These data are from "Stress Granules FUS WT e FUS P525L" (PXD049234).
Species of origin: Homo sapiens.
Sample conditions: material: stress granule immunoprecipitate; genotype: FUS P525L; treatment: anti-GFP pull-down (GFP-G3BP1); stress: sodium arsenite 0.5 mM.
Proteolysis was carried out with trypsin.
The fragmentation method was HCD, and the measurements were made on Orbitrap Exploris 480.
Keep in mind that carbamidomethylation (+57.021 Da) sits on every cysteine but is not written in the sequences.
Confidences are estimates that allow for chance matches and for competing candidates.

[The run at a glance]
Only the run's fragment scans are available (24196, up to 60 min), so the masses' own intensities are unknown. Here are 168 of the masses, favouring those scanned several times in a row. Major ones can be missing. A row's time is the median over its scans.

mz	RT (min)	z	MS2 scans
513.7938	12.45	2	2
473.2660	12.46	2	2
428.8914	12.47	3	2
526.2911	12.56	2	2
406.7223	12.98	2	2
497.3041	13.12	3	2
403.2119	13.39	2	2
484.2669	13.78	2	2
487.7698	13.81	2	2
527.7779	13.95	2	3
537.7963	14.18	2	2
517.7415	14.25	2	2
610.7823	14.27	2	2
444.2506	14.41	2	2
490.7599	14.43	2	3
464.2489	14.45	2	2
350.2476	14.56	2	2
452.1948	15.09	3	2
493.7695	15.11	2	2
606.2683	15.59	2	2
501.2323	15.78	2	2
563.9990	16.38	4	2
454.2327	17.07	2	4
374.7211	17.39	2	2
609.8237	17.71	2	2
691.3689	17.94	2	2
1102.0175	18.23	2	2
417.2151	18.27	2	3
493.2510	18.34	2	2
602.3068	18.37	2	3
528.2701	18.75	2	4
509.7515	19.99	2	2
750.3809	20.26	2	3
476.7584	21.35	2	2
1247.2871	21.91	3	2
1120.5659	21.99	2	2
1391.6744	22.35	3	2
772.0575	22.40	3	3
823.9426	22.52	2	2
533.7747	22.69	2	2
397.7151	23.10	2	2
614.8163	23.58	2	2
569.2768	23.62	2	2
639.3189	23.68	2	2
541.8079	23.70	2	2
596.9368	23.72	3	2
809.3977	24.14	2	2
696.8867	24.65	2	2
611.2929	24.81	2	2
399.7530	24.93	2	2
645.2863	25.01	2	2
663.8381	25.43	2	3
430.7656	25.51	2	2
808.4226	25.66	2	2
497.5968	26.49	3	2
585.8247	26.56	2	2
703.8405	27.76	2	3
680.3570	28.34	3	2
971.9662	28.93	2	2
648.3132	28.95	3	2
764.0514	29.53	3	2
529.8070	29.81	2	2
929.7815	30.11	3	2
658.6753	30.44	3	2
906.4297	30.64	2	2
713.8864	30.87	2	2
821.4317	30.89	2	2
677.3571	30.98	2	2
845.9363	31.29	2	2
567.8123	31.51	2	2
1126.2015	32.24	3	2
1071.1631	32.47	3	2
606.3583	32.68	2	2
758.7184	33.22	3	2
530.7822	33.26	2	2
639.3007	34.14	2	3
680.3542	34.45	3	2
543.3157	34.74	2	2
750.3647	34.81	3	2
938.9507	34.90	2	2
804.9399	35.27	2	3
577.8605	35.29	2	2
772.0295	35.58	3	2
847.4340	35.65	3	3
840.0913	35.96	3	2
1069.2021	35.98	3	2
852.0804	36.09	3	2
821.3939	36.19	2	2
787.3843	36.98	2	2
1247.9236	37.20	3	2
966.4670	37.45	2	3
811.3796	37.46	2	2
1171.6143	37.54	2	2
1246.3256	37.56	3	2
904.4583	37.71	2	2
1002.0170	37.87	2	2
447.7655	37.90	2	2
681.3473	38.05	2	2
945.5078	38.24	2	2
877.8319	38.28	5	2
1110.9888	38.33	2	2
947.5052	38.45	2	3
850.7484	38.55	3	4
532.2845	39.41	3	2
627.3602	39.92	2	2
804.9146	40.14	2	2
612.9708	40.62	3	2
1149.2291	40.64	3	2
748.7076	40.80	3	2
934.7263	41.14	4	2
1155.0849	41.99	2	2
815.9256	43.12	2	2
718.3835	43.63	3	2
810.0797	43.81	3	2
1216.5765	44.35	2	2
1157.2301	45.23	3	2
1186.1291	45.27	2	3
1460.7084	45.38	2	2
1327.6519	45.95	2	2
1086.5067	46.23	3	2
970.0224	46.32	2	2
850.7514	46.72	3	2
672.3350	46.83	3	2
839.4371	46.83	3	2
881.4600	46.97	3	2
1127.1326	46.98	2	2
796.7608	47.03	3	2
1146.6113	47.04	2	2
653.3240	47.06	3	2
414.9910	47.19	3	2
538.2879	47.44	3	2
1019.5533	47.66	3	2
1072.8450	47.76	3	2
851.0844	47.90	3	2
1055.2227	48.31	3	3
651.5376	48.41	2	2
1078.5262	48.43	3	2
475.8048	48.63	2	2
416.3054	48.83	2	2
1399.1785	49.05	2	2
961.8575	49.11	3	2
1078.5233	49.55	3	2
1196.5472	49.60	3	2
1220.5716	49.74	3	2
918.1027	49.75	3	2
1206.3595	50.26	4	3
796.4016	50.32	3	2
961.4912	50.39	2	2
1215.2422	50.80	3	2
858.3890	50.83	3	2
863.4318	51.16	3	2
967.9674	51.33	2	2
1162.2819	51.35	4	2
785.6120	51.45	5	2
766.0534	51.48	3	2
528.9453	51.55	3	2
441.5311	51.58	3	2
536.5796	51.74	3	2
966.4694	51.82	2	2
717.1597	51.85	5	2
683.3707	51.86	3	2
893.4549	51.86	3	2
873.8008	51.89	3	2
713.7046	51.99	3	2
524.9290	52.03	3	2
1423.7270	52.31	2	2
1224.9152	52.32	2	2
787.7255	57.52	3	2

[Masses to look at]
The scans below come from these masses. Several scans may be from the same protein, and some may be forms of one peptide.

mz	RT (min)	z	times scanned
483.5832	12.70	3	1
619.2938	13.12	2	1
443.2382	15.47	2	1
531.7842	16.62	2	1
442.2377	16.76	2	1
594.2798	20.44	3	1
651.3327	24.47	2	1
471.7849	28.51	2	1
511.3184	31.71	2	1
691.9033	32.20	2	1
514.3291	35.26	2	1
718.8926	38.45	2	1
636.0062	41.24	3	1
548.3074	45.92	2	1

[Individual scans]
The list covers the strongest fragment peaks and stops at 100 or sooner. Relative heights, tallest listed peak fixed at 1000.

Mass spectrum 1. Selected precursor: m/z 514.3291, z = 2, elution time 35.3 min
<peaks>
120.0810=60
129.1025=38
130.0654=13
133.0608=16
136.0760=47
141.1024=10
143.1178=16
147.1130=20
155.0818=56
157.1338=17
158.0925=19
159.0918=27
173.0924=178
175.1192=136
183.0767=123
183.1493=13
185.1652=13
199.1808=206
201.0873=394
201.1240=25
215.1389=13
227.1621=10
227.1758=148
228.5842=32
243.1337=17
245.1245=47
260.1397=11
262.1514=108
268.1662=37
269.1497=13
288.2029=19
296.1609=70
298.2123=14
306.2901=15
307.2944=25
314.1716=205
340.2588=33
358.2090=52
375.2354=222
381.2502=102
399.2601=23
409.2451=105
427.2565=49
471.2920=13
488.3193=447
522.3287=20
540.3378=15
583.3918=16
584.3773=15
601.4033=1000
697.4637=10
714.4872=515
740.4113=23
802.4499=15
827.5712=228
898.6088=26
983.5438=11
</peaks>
Peaks accounted for:
175.12 → y1
262.15 → y2
375.24 → y3
488.32 → y4
601.40 → y5
714.49 → y6
827.57 → y7
898.61 → y8
201.09 → b2
314.17 → b3
427.26 → b4
540.34 → b5
158.09 → y1-17
245.12 → y2-17
358.21 → y3-17
471.29 → y4-17
583.39 → y5-18
584.38 → y5-17
697.46 → y6-17
183.08 → b2-18
296.16 → b3-18
409.25 → b4-18
522.33 → b5-18
173.09 → a2
399.26 → a4
199.18 → internal-LI-28
201.12 → internal-LS
227.18 → internal-LI
298.21 → internal-ALI
340.26 → internal-LIL
Sequences that fit:
  EALILILSR [secure]
From: Ninein (NIN, Q8N4C6)

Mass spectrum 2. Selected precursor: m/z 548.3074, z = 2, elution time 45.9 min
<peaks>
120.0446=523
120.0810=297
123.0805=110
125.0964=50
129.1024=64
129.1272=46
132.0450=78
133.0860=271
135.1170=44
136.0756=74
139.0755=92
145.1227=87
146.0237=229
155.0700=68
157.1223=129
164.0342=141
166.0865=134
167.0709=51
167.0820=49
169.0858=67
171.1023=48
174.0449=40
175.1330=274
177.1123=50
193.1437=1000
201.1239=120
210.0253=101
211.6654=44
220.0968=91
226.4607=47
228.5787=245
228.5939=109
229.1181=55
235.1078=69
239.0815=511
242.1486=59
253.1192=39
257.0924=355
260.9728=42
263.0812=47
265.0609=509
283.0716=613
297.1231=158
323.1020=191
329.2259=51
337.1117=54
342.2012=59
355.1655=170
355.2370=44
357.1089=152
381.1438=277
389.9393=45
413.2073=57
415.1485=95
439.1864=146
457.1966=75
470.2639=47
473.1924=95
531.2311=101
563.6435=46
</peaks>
Peaks accounted for: none
Sequences that fit: unknown

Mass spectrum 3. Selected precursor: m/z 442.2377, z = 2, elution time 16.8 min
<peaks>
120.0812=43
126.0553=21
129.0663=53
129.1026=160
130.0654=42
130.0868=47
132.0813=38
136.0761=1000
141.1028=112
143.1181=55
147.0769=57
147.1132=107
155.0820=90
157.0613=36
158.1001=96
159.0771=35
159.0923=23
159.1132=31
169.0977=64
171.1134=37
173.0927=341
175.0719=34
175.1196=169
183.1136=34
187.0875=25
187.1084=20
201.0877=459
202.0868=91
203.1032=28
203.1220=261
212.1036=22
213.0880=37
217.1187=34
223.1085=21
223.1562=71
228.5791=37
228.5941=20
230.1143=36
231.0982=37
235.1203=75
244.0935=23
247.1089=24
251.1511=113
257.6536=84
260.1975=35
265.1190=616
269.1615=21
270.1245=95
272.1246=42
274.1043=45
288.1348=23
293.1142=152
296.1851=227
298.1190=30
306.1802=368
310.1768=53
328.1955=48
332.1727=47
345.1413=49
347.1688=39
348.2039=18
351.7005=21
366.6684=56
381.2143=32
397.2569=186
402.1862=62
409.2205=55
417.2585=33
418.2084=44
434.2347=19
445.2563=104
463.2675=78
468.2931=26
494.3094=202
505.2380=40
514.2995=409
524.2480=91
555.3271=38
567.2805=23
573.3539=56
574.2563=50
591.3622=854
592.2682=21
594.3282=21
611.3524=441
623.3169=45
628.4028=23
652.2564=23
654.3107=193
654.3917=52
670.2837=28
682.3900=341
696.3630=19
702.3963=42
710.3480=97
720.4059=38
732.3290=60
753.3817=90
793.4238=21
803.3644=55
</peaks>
Peaks accounted for:
147.11 → y1
260.20 → y2
397.26 → y3
494.31 → y4
591.36 → y5
296.19 → y5^2+
720.41 → y6
293.11 → b2
129.10 → y1-18
130.09 → y1-17
702.40 → y6-18
351.70 → y6-18^2+
265.12 → a2
332.17 → internal-PPH
348.20 → internal-PHI
445.26 → internal-PPHI
136.08 → Imm-Y
Sequences that fit:
  YEPPHIK [secure]
From: Structural maintenance of chromosomes protein 1A (SMC1A, Q14683)

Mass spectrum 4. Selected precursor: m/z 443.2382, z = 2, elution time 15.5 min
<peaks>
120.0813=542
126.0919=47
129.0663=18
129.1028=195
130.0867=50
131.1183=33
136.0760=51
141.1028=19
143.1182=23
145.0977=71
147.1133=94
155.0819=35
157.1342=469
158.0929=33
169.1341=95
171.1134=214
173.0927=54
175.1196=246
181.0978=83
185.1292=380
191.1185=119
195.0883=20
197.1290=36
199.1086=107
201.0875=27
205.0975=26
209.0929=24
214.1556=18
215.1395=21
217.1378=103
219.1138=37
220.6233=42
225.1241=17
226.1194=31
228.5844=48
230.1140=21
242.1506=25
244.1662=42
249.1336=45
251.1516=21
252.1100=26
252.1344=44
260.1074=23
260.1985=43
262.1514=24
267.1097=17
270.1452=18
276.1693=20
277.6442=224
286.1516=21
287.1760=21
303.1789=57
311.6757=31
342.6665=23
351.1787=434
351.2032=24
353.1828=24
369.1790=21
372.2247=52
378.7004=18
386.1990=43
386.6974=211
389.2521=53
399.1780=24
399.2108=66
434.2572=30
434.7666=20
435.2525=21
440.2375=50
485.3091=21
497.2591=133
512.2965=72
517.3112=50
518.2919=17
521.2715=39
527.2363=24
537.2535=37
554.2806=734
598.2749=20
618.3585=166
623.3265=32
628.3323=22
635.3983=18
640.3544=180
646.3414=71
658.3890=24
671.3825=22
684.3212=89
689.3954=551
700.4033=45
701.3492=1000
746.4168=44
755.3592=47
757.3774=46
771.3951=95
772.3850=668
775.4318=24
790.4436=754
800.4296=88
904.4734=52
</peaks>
Peaks accounted for:
175.12 → y1
303.18 → y2
440.24 → y3
497.26 → y4
249.13 → y4^2+
554.28 → y5
277.64 → y5^2+
701.35 → y6
351.18 → y6^2+
772.39 → y7
386.70 → y7^2+
185.13 → b2
158.09 → y1-17
286.15 → y2-17
537.25 → y5-17
684.32 → y6-17
342.67 → y6-17^2+
755.36 → y7-17
157.13 → a2
191.12 → internal-AF-28
195.09 → internal-GH
205.10 → internal-FG
219.11 → internal-AF
252.11 → internal-GGH
399.18 → internal-FGGH
120.08 → Imm-F
Sequences that fit:
  IAFGGHQR [secure]
From: Structural maintenance of chromosomes protein 1A (SMC1A, Q14683)

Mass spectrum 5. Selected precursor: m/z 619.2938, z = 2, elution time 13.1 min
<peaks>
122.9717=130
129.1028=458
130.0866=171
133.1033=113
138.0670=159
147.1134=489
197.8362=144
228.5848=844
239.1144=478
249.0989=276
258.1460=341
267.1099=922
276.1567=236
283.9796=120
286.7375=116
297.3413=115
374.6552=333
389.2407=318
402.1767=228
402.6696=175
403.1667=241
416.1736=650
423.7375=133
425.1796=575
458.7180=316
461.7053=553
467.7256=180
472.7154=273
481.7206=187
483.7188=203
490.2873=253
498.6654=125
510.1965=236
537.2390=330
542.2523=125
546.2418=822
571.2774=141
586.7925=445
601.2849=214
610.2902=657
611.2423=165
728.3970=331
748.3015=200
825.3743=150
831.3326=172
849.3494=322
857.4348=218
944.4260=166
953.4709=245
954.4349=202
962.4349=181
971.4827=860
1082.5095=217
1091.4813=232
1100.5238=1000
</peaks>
Peaks accounted for:
147.11 → y1
276.16 → y2
389.24 → y3
490.29 → y4
728.40 → y6
857.43 → y7
971.48 → y8
1100.52 → y9
267.11 → b2
510.20 → b4
611.24 → b5
748.30 → b6
374.66 → b6^2+
849.35 → b7
425.18 → b7^2+
962.43 → b8
481.72 → b8^2+
1091.48 → b9
546.24 → b9^2+
129.10 → y1-18
130.09 → y1-17
258.15 → y2-18
953.47 → y8-18
1082.51 → y9-18
542.25 → y9-17^2+
249.10 → b2-18
831.33 → b7-18
416.17 → b7-18^2+
944.43 → b8-18
472.72 → b8-18^2+
537.24 → b9-18^2+
239.11 → a2
610.29 → precursor-18^2+
Sequences that fit:
  HENETHTLEK [secure]
From: Ninein (NIN, Q8N4C6)

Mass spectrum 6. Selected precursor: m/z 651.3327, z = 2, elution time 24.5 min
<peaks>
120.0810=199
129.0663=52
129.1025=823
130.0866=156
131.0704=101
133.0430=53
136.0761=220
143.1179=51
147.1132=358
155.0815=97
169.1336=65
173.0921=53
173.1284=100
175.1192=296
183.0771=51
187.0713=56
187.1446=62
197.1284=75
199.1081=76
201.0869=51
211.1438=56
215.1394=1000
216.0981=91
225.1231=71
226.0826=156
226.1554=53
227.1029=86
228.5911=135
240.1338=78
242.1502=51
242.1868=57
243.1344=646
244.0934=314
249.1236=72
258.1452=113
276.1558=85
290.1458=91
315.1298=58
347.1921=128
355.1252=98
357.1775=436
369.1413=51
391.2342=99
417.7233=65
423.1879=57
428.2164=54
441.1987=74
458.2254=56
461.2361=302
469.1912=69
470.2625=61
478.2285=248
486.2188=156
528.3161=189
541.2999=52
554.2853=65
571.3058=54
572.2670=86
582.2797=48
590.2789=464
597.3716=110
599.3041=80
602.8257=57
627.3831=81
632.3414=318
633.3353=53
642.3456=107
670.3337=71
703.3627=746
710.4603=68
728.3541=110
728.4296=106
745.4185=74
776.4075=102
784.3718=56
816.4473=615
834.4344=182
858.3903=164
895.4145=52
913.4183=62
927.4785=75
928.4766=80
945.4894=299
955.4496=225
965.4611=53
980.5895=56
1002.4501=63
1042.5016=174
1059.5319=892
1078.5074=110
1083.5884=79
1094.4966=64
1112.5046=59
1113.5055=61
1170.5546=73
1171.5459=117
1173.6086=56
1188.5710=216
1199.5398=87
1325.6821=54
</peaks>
Peaks accounted for:
147.11 → y1
276.16 → y2
347.19 → y3
461.24 → y4
590.28 → y5
703.36 → y6
816.45 → y7
945.49 → y8
1059.53 → y9
1188.57 → y10
243.13 → b2
357.18 → b3
486.22 → b4
599.30 → b5
129.10 → y1-18
130.09 → y1-17
258.15 → y2-18
572.27 → y5-18
927.48 → y8-18
1042.50 → y9-17
1170.55 → y10-18
1171.55 → y10-17
225.12 → b2-18
469.19 → b4-17
582.28 → b5-17
215.14 → a2
458.23 → a4
571.31 → a5
173.09 → internal-AE-28
183.08 → internal-AE-18
201.09 → internal-AE
216.10 → internal-EN-28
226.08 → internal-EN-18
244.09 → internal-EN
315.13 → internal-ENA
428.22 → internal-LENA
470.26 → internal-NELL
928.48 → y8-18 isotope
Sequences that fit:
  LENELLENAEK [secure]
From: Ninein (NIN, Q8N4C6)

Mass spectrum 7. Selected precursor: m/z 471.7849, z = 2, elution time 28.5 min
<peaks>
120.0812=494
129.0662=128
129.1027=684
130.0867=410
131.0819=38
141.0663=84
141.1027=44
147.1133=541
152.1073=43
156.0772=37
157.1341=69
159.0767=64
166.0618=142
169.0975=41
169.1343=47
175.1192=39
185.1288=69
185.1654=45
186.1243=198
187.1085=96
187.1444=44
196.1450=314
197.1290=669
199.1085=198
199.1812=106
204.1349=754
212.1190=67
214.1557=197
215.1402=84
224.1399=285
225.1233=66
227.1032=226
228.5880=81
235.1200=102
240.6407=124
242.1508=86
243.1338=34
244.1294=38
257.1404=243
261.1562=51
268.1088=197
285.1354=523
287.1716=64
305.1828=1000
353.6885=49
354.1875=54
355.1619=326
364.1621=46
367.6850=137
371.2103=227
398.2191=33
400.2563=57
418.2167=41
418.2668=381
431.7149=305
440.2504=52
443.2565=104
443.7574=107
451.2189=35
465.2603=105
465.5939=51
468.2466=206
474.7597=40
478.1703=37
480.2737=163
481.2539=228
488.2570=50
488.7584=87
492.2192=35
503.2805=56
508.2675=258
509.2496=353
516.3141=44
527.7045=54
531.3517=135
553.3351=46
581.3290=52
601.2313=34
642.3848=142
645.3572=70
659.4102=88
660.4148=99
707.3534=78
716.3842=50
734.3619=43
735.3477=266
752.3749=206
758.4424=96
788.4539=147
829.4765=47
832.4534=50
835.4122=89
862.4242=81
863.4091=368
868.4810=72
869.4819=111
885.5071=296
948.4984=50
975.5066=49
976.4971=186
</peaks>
Peaks accounted for:
175.12 → y1
516.31 → y4
645.36 → y5
758.44 → y6
829.48 → y7
185.13 → b2
371.21 → y6-17^2+
157.13 → a2
Sequences that fit:
  LALEVLER [probable]
From: A-kinase-interacting protein 1 (AKIP1, Q9NQ31)
Probably mixed in: QLFHPEQLITGK/3 at m/z 470.93, with y1 147.11, y2 204.13, b2 242.15, y3 305.18, y4 418.27, y5 531.35, y6 659.41, b6 752.37, y7 788.45, y8 885.51

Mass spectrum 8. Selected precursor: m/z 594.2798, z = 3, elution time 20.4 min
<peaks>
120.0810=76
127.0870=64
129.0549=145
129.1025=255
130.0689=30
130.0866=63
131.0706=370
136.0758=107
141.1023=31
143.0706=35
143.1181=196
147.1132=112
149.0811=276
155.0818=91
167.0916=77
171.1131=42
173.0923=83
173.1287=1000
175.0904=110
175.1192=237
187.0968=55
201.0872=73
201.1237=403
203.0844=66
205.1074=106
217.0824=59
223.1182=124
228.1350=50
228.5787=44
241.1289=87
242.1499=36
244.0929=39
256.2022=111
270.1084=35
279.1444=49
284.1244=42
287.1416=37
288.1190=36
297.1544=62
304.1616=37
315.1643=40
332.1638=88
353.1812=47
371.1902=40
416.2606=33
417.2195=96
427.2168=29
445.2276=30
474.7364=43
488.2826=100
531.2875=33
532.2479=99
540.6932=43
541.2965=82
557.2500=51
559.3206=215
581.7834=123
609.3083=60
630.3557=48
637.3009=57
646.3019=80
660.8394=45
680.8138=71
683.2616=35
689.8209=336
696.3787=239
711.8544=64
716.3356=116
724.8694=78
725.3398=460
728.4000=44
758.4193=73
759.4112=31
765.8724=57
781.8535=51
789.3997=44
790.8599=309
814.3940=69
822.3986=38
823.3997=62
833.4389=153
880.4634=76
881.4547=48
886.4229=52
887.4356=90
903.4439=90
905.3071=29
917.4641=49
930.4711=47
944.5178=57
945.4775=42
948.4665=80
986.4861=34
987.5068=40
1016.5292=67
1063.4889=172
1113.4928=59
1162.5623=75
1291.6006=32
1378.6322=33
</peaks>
Peaks accounted for:
175.12 → y1
304.16 → y2
488.28 → y4
559.32 → y5
696.38 → y6
833.44 → y7
417.22 → y7^2+
948.47 → y8
474.74 → y8^2+
1063.49 → y9
532.25 → y9^2+
1162.56 → y10
581.78 → y10^2+
1291.60 → y11
646.30 → y11^2+
1378.63 → y12
689.82 → y12^2+
725.34 → y13^2+
790.86 → y14^2+
201.12 → b2
332.16 → b3
637.30 → y11-18^2+
680.81 → y12-18^2+
716.34 → y13-18^2+
781.85 → y14-18^2+
173.13 → a2
175.09 → internal-MA-28
203.08 → internal-MA
217.08 → internal-SE
270.11 → internal-ASE-18
288.12 → internal-ASE
Sequences that fit:
  SLMASEVDDHHAAIER [secure]
From: Ninein (NIN, Q8N4C6)

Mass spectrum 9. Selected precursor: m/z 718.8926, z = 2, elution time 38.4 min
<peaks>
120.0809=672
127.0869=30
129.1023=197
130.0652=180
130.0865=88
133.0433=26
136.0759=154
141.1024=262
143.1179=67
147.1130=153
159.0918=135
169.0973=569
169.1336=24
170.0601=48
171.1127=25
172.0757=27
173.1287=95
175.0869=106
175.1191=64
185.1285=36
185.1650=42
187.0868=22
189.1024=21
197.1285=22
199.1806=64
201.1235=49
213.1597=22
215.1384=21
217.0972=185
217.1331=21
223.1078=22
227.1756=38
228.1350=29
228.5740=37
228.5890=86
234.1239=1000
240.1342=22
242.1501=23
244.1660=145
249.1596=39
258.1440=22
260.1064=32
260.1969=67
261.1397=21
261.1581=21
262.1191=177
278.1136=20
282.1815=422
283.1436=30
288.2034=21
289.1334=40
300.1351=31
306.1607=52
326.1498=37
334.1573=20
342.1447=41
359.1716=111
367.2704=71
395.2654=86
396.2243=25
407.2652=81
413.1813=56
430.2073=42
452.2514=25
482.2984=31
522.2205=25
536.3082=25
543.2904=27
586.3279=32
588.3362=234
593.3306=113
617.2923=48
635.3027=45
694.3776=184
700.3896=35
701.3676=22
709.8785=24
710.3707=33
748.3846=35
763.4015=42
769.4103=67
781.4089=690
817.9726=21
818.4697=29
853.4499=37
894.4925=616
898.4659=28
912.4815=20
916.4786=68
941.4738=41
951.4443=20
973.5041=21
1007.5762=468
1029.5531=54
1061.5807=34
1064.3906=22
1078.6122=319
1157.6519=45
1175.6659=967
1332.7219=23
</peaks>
Peaks accounted for:
147.11 → y1
260.20 → y2
407.27 → y3
536.31 → y4
593.33 → y5
694.38 → y6
781.41 → y7
894.49 → y8
1007.58 → y9
1078.61 → y10
1175.67 → y11
588.34 → y11^2+
262.12 → b2
359.17 → b3
430.21 → b4
543.29 → b5
129.10 → y1-18
130.09 → y1-17
763.40 → y7-18
1061.58 → y10-17
1157.65 → y11-18
342.14 → b3-17
413.18 → b4-17
234.12 → a2
141.10 → internal-PA-28
169.10 → internal-PA
173.13 → internal-LS-28
185.13 → internal-AL
199.18 → internal-LL-28
201.12 → internal-LS
227.18 → internal-LL
261.16 → internal-FL
282.18 → internal-PAL
395.27 → internal-PALL
482.30 → internal-PALLS
120.08 → Imm-F
Sequences that fit:
  NFPALLSTGEFLK [secure]
From: Kelch-like protein 13 (KLHL13, Q9P2N7) (or a close relative)

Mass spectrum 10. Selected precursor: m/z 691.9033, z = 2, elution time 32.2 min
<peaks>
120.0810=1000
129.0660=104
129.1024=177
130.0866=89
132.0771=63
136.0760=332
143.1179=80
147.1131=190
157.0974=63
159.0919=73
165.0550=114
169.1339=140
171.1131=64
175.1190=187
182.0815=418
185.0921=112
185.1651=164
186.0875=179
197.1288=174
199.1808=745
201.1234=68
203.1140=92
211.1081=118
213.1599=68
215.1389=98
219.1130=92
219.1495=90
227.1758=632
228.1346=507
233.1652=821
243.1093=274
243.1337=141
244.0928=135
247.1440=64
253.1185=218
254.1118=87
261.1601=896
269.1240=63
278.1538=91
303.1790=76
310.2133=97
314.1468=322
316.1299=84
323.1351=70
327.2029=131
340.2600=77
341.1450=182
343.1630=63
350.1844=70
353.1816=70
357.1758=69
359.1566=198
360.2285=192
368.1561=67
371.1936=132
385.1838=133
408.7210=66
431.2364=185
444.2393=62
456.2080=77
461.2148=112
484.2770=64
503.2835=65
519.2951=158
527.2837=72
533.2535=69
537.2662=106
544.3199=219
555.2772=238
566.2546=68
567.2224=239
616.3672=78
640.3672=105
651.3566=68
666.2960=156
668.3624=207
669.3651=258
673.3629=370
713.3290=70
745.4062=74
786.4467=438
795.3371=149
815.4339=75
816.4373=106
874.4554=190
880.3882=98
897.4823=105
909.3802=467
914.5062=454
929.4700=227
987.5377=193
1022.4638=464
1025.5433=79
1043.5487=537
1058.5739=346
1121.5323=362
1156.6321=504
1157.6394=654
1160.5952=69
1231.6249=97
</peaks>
Peaks accounted for:
175.12 → y1
303.18 → y2
431.24 → y3
544.32 → y4
673.36 → y5
786.45 → y6
914.51 → y7
1043.55 → y8
1156.63 → y9
227.18 → b2
340.26 → b3
897.48 → y7-17
1025.54 → y8-18
199.18 → a2
353.18 → internal-LEQ-18
371.19 → internal-LEQ
484.28 → internal-LLEQ
Sequences that fit:
  LLLEQLEIQQR [secure]
From: Centrosomal protein of 89 kDa (CEP89, Q96ST8)
Probably mixed in: VQVALEELQDLK/2 at m/z 692.89, with y1 147.11, b2 228.13, b3 327.20, y4 503.28, y5 616.37, b6 640.37, y6 745.41, y7 874.46, y8 987.54, y9 1058.57, y10 1157.64

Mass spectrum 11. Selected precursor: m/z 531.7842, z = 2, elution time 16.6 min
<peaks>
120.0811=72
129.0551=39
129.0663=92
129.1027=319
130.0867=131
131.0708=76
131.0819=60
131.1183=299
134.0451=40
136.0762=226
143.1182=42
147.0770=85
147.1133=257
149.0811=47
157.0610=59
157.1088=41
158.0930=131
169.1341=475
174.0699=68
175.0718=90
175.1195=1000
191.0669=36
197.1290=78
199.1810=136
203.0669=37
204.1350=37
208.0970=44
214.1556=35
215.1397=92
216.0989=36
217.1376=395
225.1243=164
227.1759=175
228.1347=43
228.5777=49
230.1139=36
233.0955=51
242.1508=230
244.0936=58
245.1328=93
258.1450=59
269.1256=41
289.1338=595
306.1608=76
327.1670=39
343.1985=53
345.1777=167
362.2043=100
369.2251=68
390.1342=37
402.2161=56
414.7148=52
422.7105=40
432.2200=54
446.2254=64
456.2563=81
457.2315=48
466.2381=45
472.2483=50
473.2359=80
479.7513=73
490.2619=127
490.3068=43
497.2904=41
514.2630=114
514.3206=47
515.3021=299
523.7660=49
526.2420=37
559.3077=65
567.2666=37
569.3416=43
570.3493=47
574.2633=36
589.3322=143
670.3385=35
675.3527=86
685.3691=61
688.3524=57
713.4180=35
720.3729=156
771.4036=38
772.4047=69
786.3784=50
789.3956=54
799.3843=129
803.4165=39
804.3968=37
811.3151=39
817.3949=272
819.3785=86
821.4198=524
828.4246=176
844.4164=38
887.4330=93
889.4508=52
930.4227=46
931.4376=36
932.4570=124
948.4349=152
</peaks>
Peaks accounted for:
147.11 → y1
362.20 → y3
490.26 → y4
589.33 → y5
720.37 → y6
821.42 → y7
242.15 → b2
343.20 → b3
129.10 → y1-18
130.09 → y1-17
345.18 → y3-17
472.25 → y4-18
473.24 → y4-17
803.42 → y7-18
804.40 → y7-17
932.46 → y8-17
466.24 → y8-18^2+
225.12 → b2-17
214.16 → a2
Sequences that fit:
  LQTMVQNTK [secure]
From: Ninein (NIN, Q8N4C6)

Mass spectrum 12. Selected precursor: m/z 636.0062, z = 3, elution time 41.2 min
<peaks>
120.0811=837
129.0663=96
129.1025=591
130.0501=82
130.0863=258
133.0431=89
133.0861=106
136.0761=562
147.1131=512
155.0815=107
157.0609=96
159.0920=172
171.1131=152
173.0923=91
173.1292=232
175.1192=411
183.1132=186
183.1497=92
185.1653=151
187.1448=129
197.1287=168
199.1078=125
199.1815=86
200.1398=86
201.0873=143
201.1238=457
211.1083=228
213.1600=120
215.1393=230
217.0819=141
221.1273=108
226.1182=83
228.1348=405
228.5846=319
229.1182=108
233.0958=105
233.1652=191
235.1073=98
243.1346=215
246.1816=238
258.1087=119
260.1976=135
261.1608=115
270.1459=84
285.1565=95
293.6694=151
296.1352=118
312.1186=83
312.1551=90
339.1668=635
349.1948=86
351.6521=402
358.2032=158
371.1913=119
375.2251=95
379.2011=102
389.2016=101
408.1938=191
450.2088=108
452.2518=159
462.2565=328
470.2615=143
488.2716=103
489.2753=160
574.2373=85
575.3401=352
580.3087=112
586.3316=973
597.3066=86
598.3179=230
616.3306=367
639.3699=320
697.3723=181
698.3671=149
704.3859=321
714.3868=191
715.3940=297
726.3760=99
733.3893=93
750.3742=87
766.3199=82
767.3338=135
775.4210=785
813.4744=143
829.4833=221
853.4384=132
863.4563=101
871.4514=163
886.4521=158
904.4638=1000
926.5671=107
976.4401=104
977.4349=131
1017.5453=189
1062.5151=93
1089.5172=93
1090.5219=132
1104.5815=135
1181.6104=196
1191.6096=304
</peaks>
Peaks accounted for:
147.11 → y1
246.18 → y2
375.23 → y3
462.26 → y4
575.34 → y5
704.39 → y6
775.42 → y7
904.46 → y8
1017.55 → y9
1104.58 → y10
1191.61 → y11
228.13 → b2
616.33 → b6
715.39 → b7
129.10 → y1-18
130.09 → y1-17
886.45 → y8-18
211.11 → b2-17
598.32 → b6-18
698.37 → b7-17
871.45 → b9-18
200.14 → a2
389.20 → internal-SSTL
Sequences that fit:
  VQSSTLVSSLEAELSEVK [secure]
From: Ninein (NIN, Q8N4C6)

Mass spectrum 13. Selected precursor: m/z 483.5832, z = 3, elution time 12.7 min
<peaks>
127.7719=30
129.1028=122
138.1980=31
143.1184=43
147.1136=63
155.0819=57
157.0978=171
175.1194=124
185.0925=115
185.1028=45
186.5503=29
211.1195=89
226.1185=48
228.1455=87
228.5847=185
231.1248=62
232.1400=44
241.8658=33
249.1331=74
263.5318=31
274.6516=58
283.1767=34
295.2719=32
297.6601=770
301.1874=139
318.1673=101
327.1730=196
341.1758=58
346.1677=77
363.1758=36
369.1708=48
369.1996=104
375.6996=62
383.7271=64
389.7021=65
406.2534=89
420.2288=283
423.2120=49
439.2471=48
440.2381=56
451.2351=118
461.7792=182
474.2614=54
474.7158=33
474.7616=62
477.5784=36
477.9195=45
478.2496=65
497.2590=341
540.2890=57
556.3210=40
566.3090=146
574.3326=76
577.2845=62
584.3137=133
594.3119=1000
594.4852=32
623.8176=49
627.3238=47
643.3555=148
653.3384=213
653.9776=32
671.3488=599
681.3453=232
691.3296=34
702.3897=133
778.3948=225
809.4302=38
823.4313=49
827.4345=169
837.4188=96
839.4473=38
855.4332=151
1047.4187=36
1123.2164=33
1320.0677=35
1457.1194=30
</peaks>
Peaks accounted for:
175.12 → y1
232.14 → y2
369.20 → y3
185.10 → y3^2+
440.24 → y4
497.26 → y5
249.13 → y5^2+
594.31 → y6
297.66 → y6^2+
681.35 → y7
341.18 → y7^2+
778.39 → y8
389.70 → y8^2+
228.15 → b2
584.31 → b6
671.35 → b7
855.43 → b9
423.21 → y4-17
577.28 → y6-17
211.12 → b2-17
566.31 → b6-18
653.34 → b7-18
327.17 → b7-18^2+
375.70 → b8-18^2+
837.42 → b9-18
556.32 → a6
643.36 → a7
827.43 → a9
477.58 → precursor-18^3+
155.08 → internal-PG
157.10 → internal-SP-28
185.09 → internal-SP
226.12 → internal-PGA
363.18 → internal-PGAH
Sequences that fit:
  ARPASTSPSPGAHGR [secure]
From: Serine/arginine repetitive matrix protein 3 (SRRM3, A6NNA2)

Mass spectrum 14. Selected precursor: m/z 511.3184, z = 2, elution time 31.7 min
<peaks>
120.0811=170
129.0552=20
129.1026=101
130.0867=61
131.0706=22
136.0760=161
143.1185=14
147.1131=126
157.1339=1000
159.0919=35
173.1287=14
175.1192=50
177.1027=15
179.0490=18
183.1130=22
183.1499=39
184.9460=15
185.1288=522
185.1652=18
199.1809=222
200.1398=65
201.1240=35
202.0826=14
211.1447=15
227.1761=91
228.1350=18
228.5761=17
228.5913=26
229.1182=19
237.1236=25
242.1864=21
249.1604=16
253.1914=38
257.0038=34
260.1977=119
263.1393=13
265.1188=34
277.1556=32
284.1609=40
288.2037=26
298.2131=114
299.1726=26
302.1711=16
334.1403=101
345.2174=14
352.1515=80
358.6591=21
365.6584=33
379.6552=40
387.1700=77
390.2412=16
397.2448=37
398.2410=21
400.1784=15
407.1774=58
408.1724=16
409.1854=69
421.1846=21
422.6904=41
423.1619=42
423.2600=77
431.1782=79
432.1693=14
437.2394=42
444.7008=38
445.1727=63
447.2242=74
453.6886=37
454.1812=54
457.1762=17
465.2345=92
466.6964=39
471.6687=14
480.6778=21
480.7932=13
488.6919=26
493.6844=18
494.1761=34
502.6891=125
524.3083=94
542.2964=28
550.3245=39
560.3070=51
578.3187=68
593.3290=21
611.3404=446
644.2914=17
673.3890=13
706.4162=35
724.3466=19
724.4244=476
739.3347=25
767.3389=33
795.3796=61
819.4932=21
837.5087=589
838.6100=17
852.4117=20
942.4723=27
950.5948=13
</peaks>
Peaks accounted for:
147.11 → y1
260.20 → y2
423.26 → y3
524.31 → y4
611.34 → y5
724.42 → y6
837.51 → y7
950.59 → y8
185.13 → b2
298.21 → b3
129.10 → y1-18
130.09 → y1-17
242.19 → y2-18
593.33 → y5-18
706.42 → y6-18
819.49 → y7-18
157.13 → a2
173.13 → internal-LS-28
183.11 → internal-LS-18
199.18 → internal-LL-28
201.12 → internal-LS
227.18 → internal-LL
237.12 → internal-TY-28
249.16 → internal-YI-28
265.12 → internal-TY
277.16 → internal-YI
284.16 → internal-LST-18
302.17 → internal-LST
334.14 → internal-STY-18
352.15 → internal-STY
465.23 → internal-LSTY
136.08 → Imm-Y
Sequences that fit:
  ALLLSTYIK [secure]
From: AP-2 complex subunit alpha-1 (AP2A1, O95782) (or a close relative)

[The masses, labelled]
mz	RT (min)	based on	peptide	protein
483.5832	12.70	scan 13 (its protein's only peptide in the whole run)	ARPASTSPSPGAHGR	SRRM3 (rests on one peptide)
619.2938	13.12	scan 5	HENETHTLEK	NIN
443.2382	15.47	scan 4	IAFGGHQR	SMC1A
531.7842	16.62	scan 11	LQTMVQNTK	NIN
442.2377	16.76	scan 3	YEPPHIK	SMC1A
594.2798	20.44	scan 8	SLMASEVDDHHAAIER	NIN
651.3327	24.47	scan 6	LENELLENAEK	NIN
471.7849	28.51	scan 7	LALEVLER	AKIP1
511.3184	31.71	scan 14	ALLLSTYIK	AP2A1 (or a close relative)
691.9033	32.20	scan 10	LLLEQLEIQQR	CEP89
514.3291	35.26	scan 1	EALILILSR	NIN
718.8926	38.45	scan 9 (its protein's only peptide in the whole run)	NFPALLSTGEFLK	KLHL13 (or a close relative) (rests on one peptide)
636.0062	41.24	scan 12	VQSSTLVSSLEAELSEVK	NIN
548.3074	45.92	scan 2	unassigned	-

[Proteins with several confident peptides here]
- Scans 1, 5, 6, 8, 11 and 12: 6 peptides of Ninein (NIN, Q8N4C6). These scans cover residues 69-77, 398-413, 483-493, 658-667, 1649-1666 and 1859-1867 of its 2090 residues.
- Scans 3 and 4: 2 peptides of Structural maintenance of chromosomes protein 1A (SMC1A, Q14683). These scans cover residues 600-606 and 628-635 of its 1233 residues.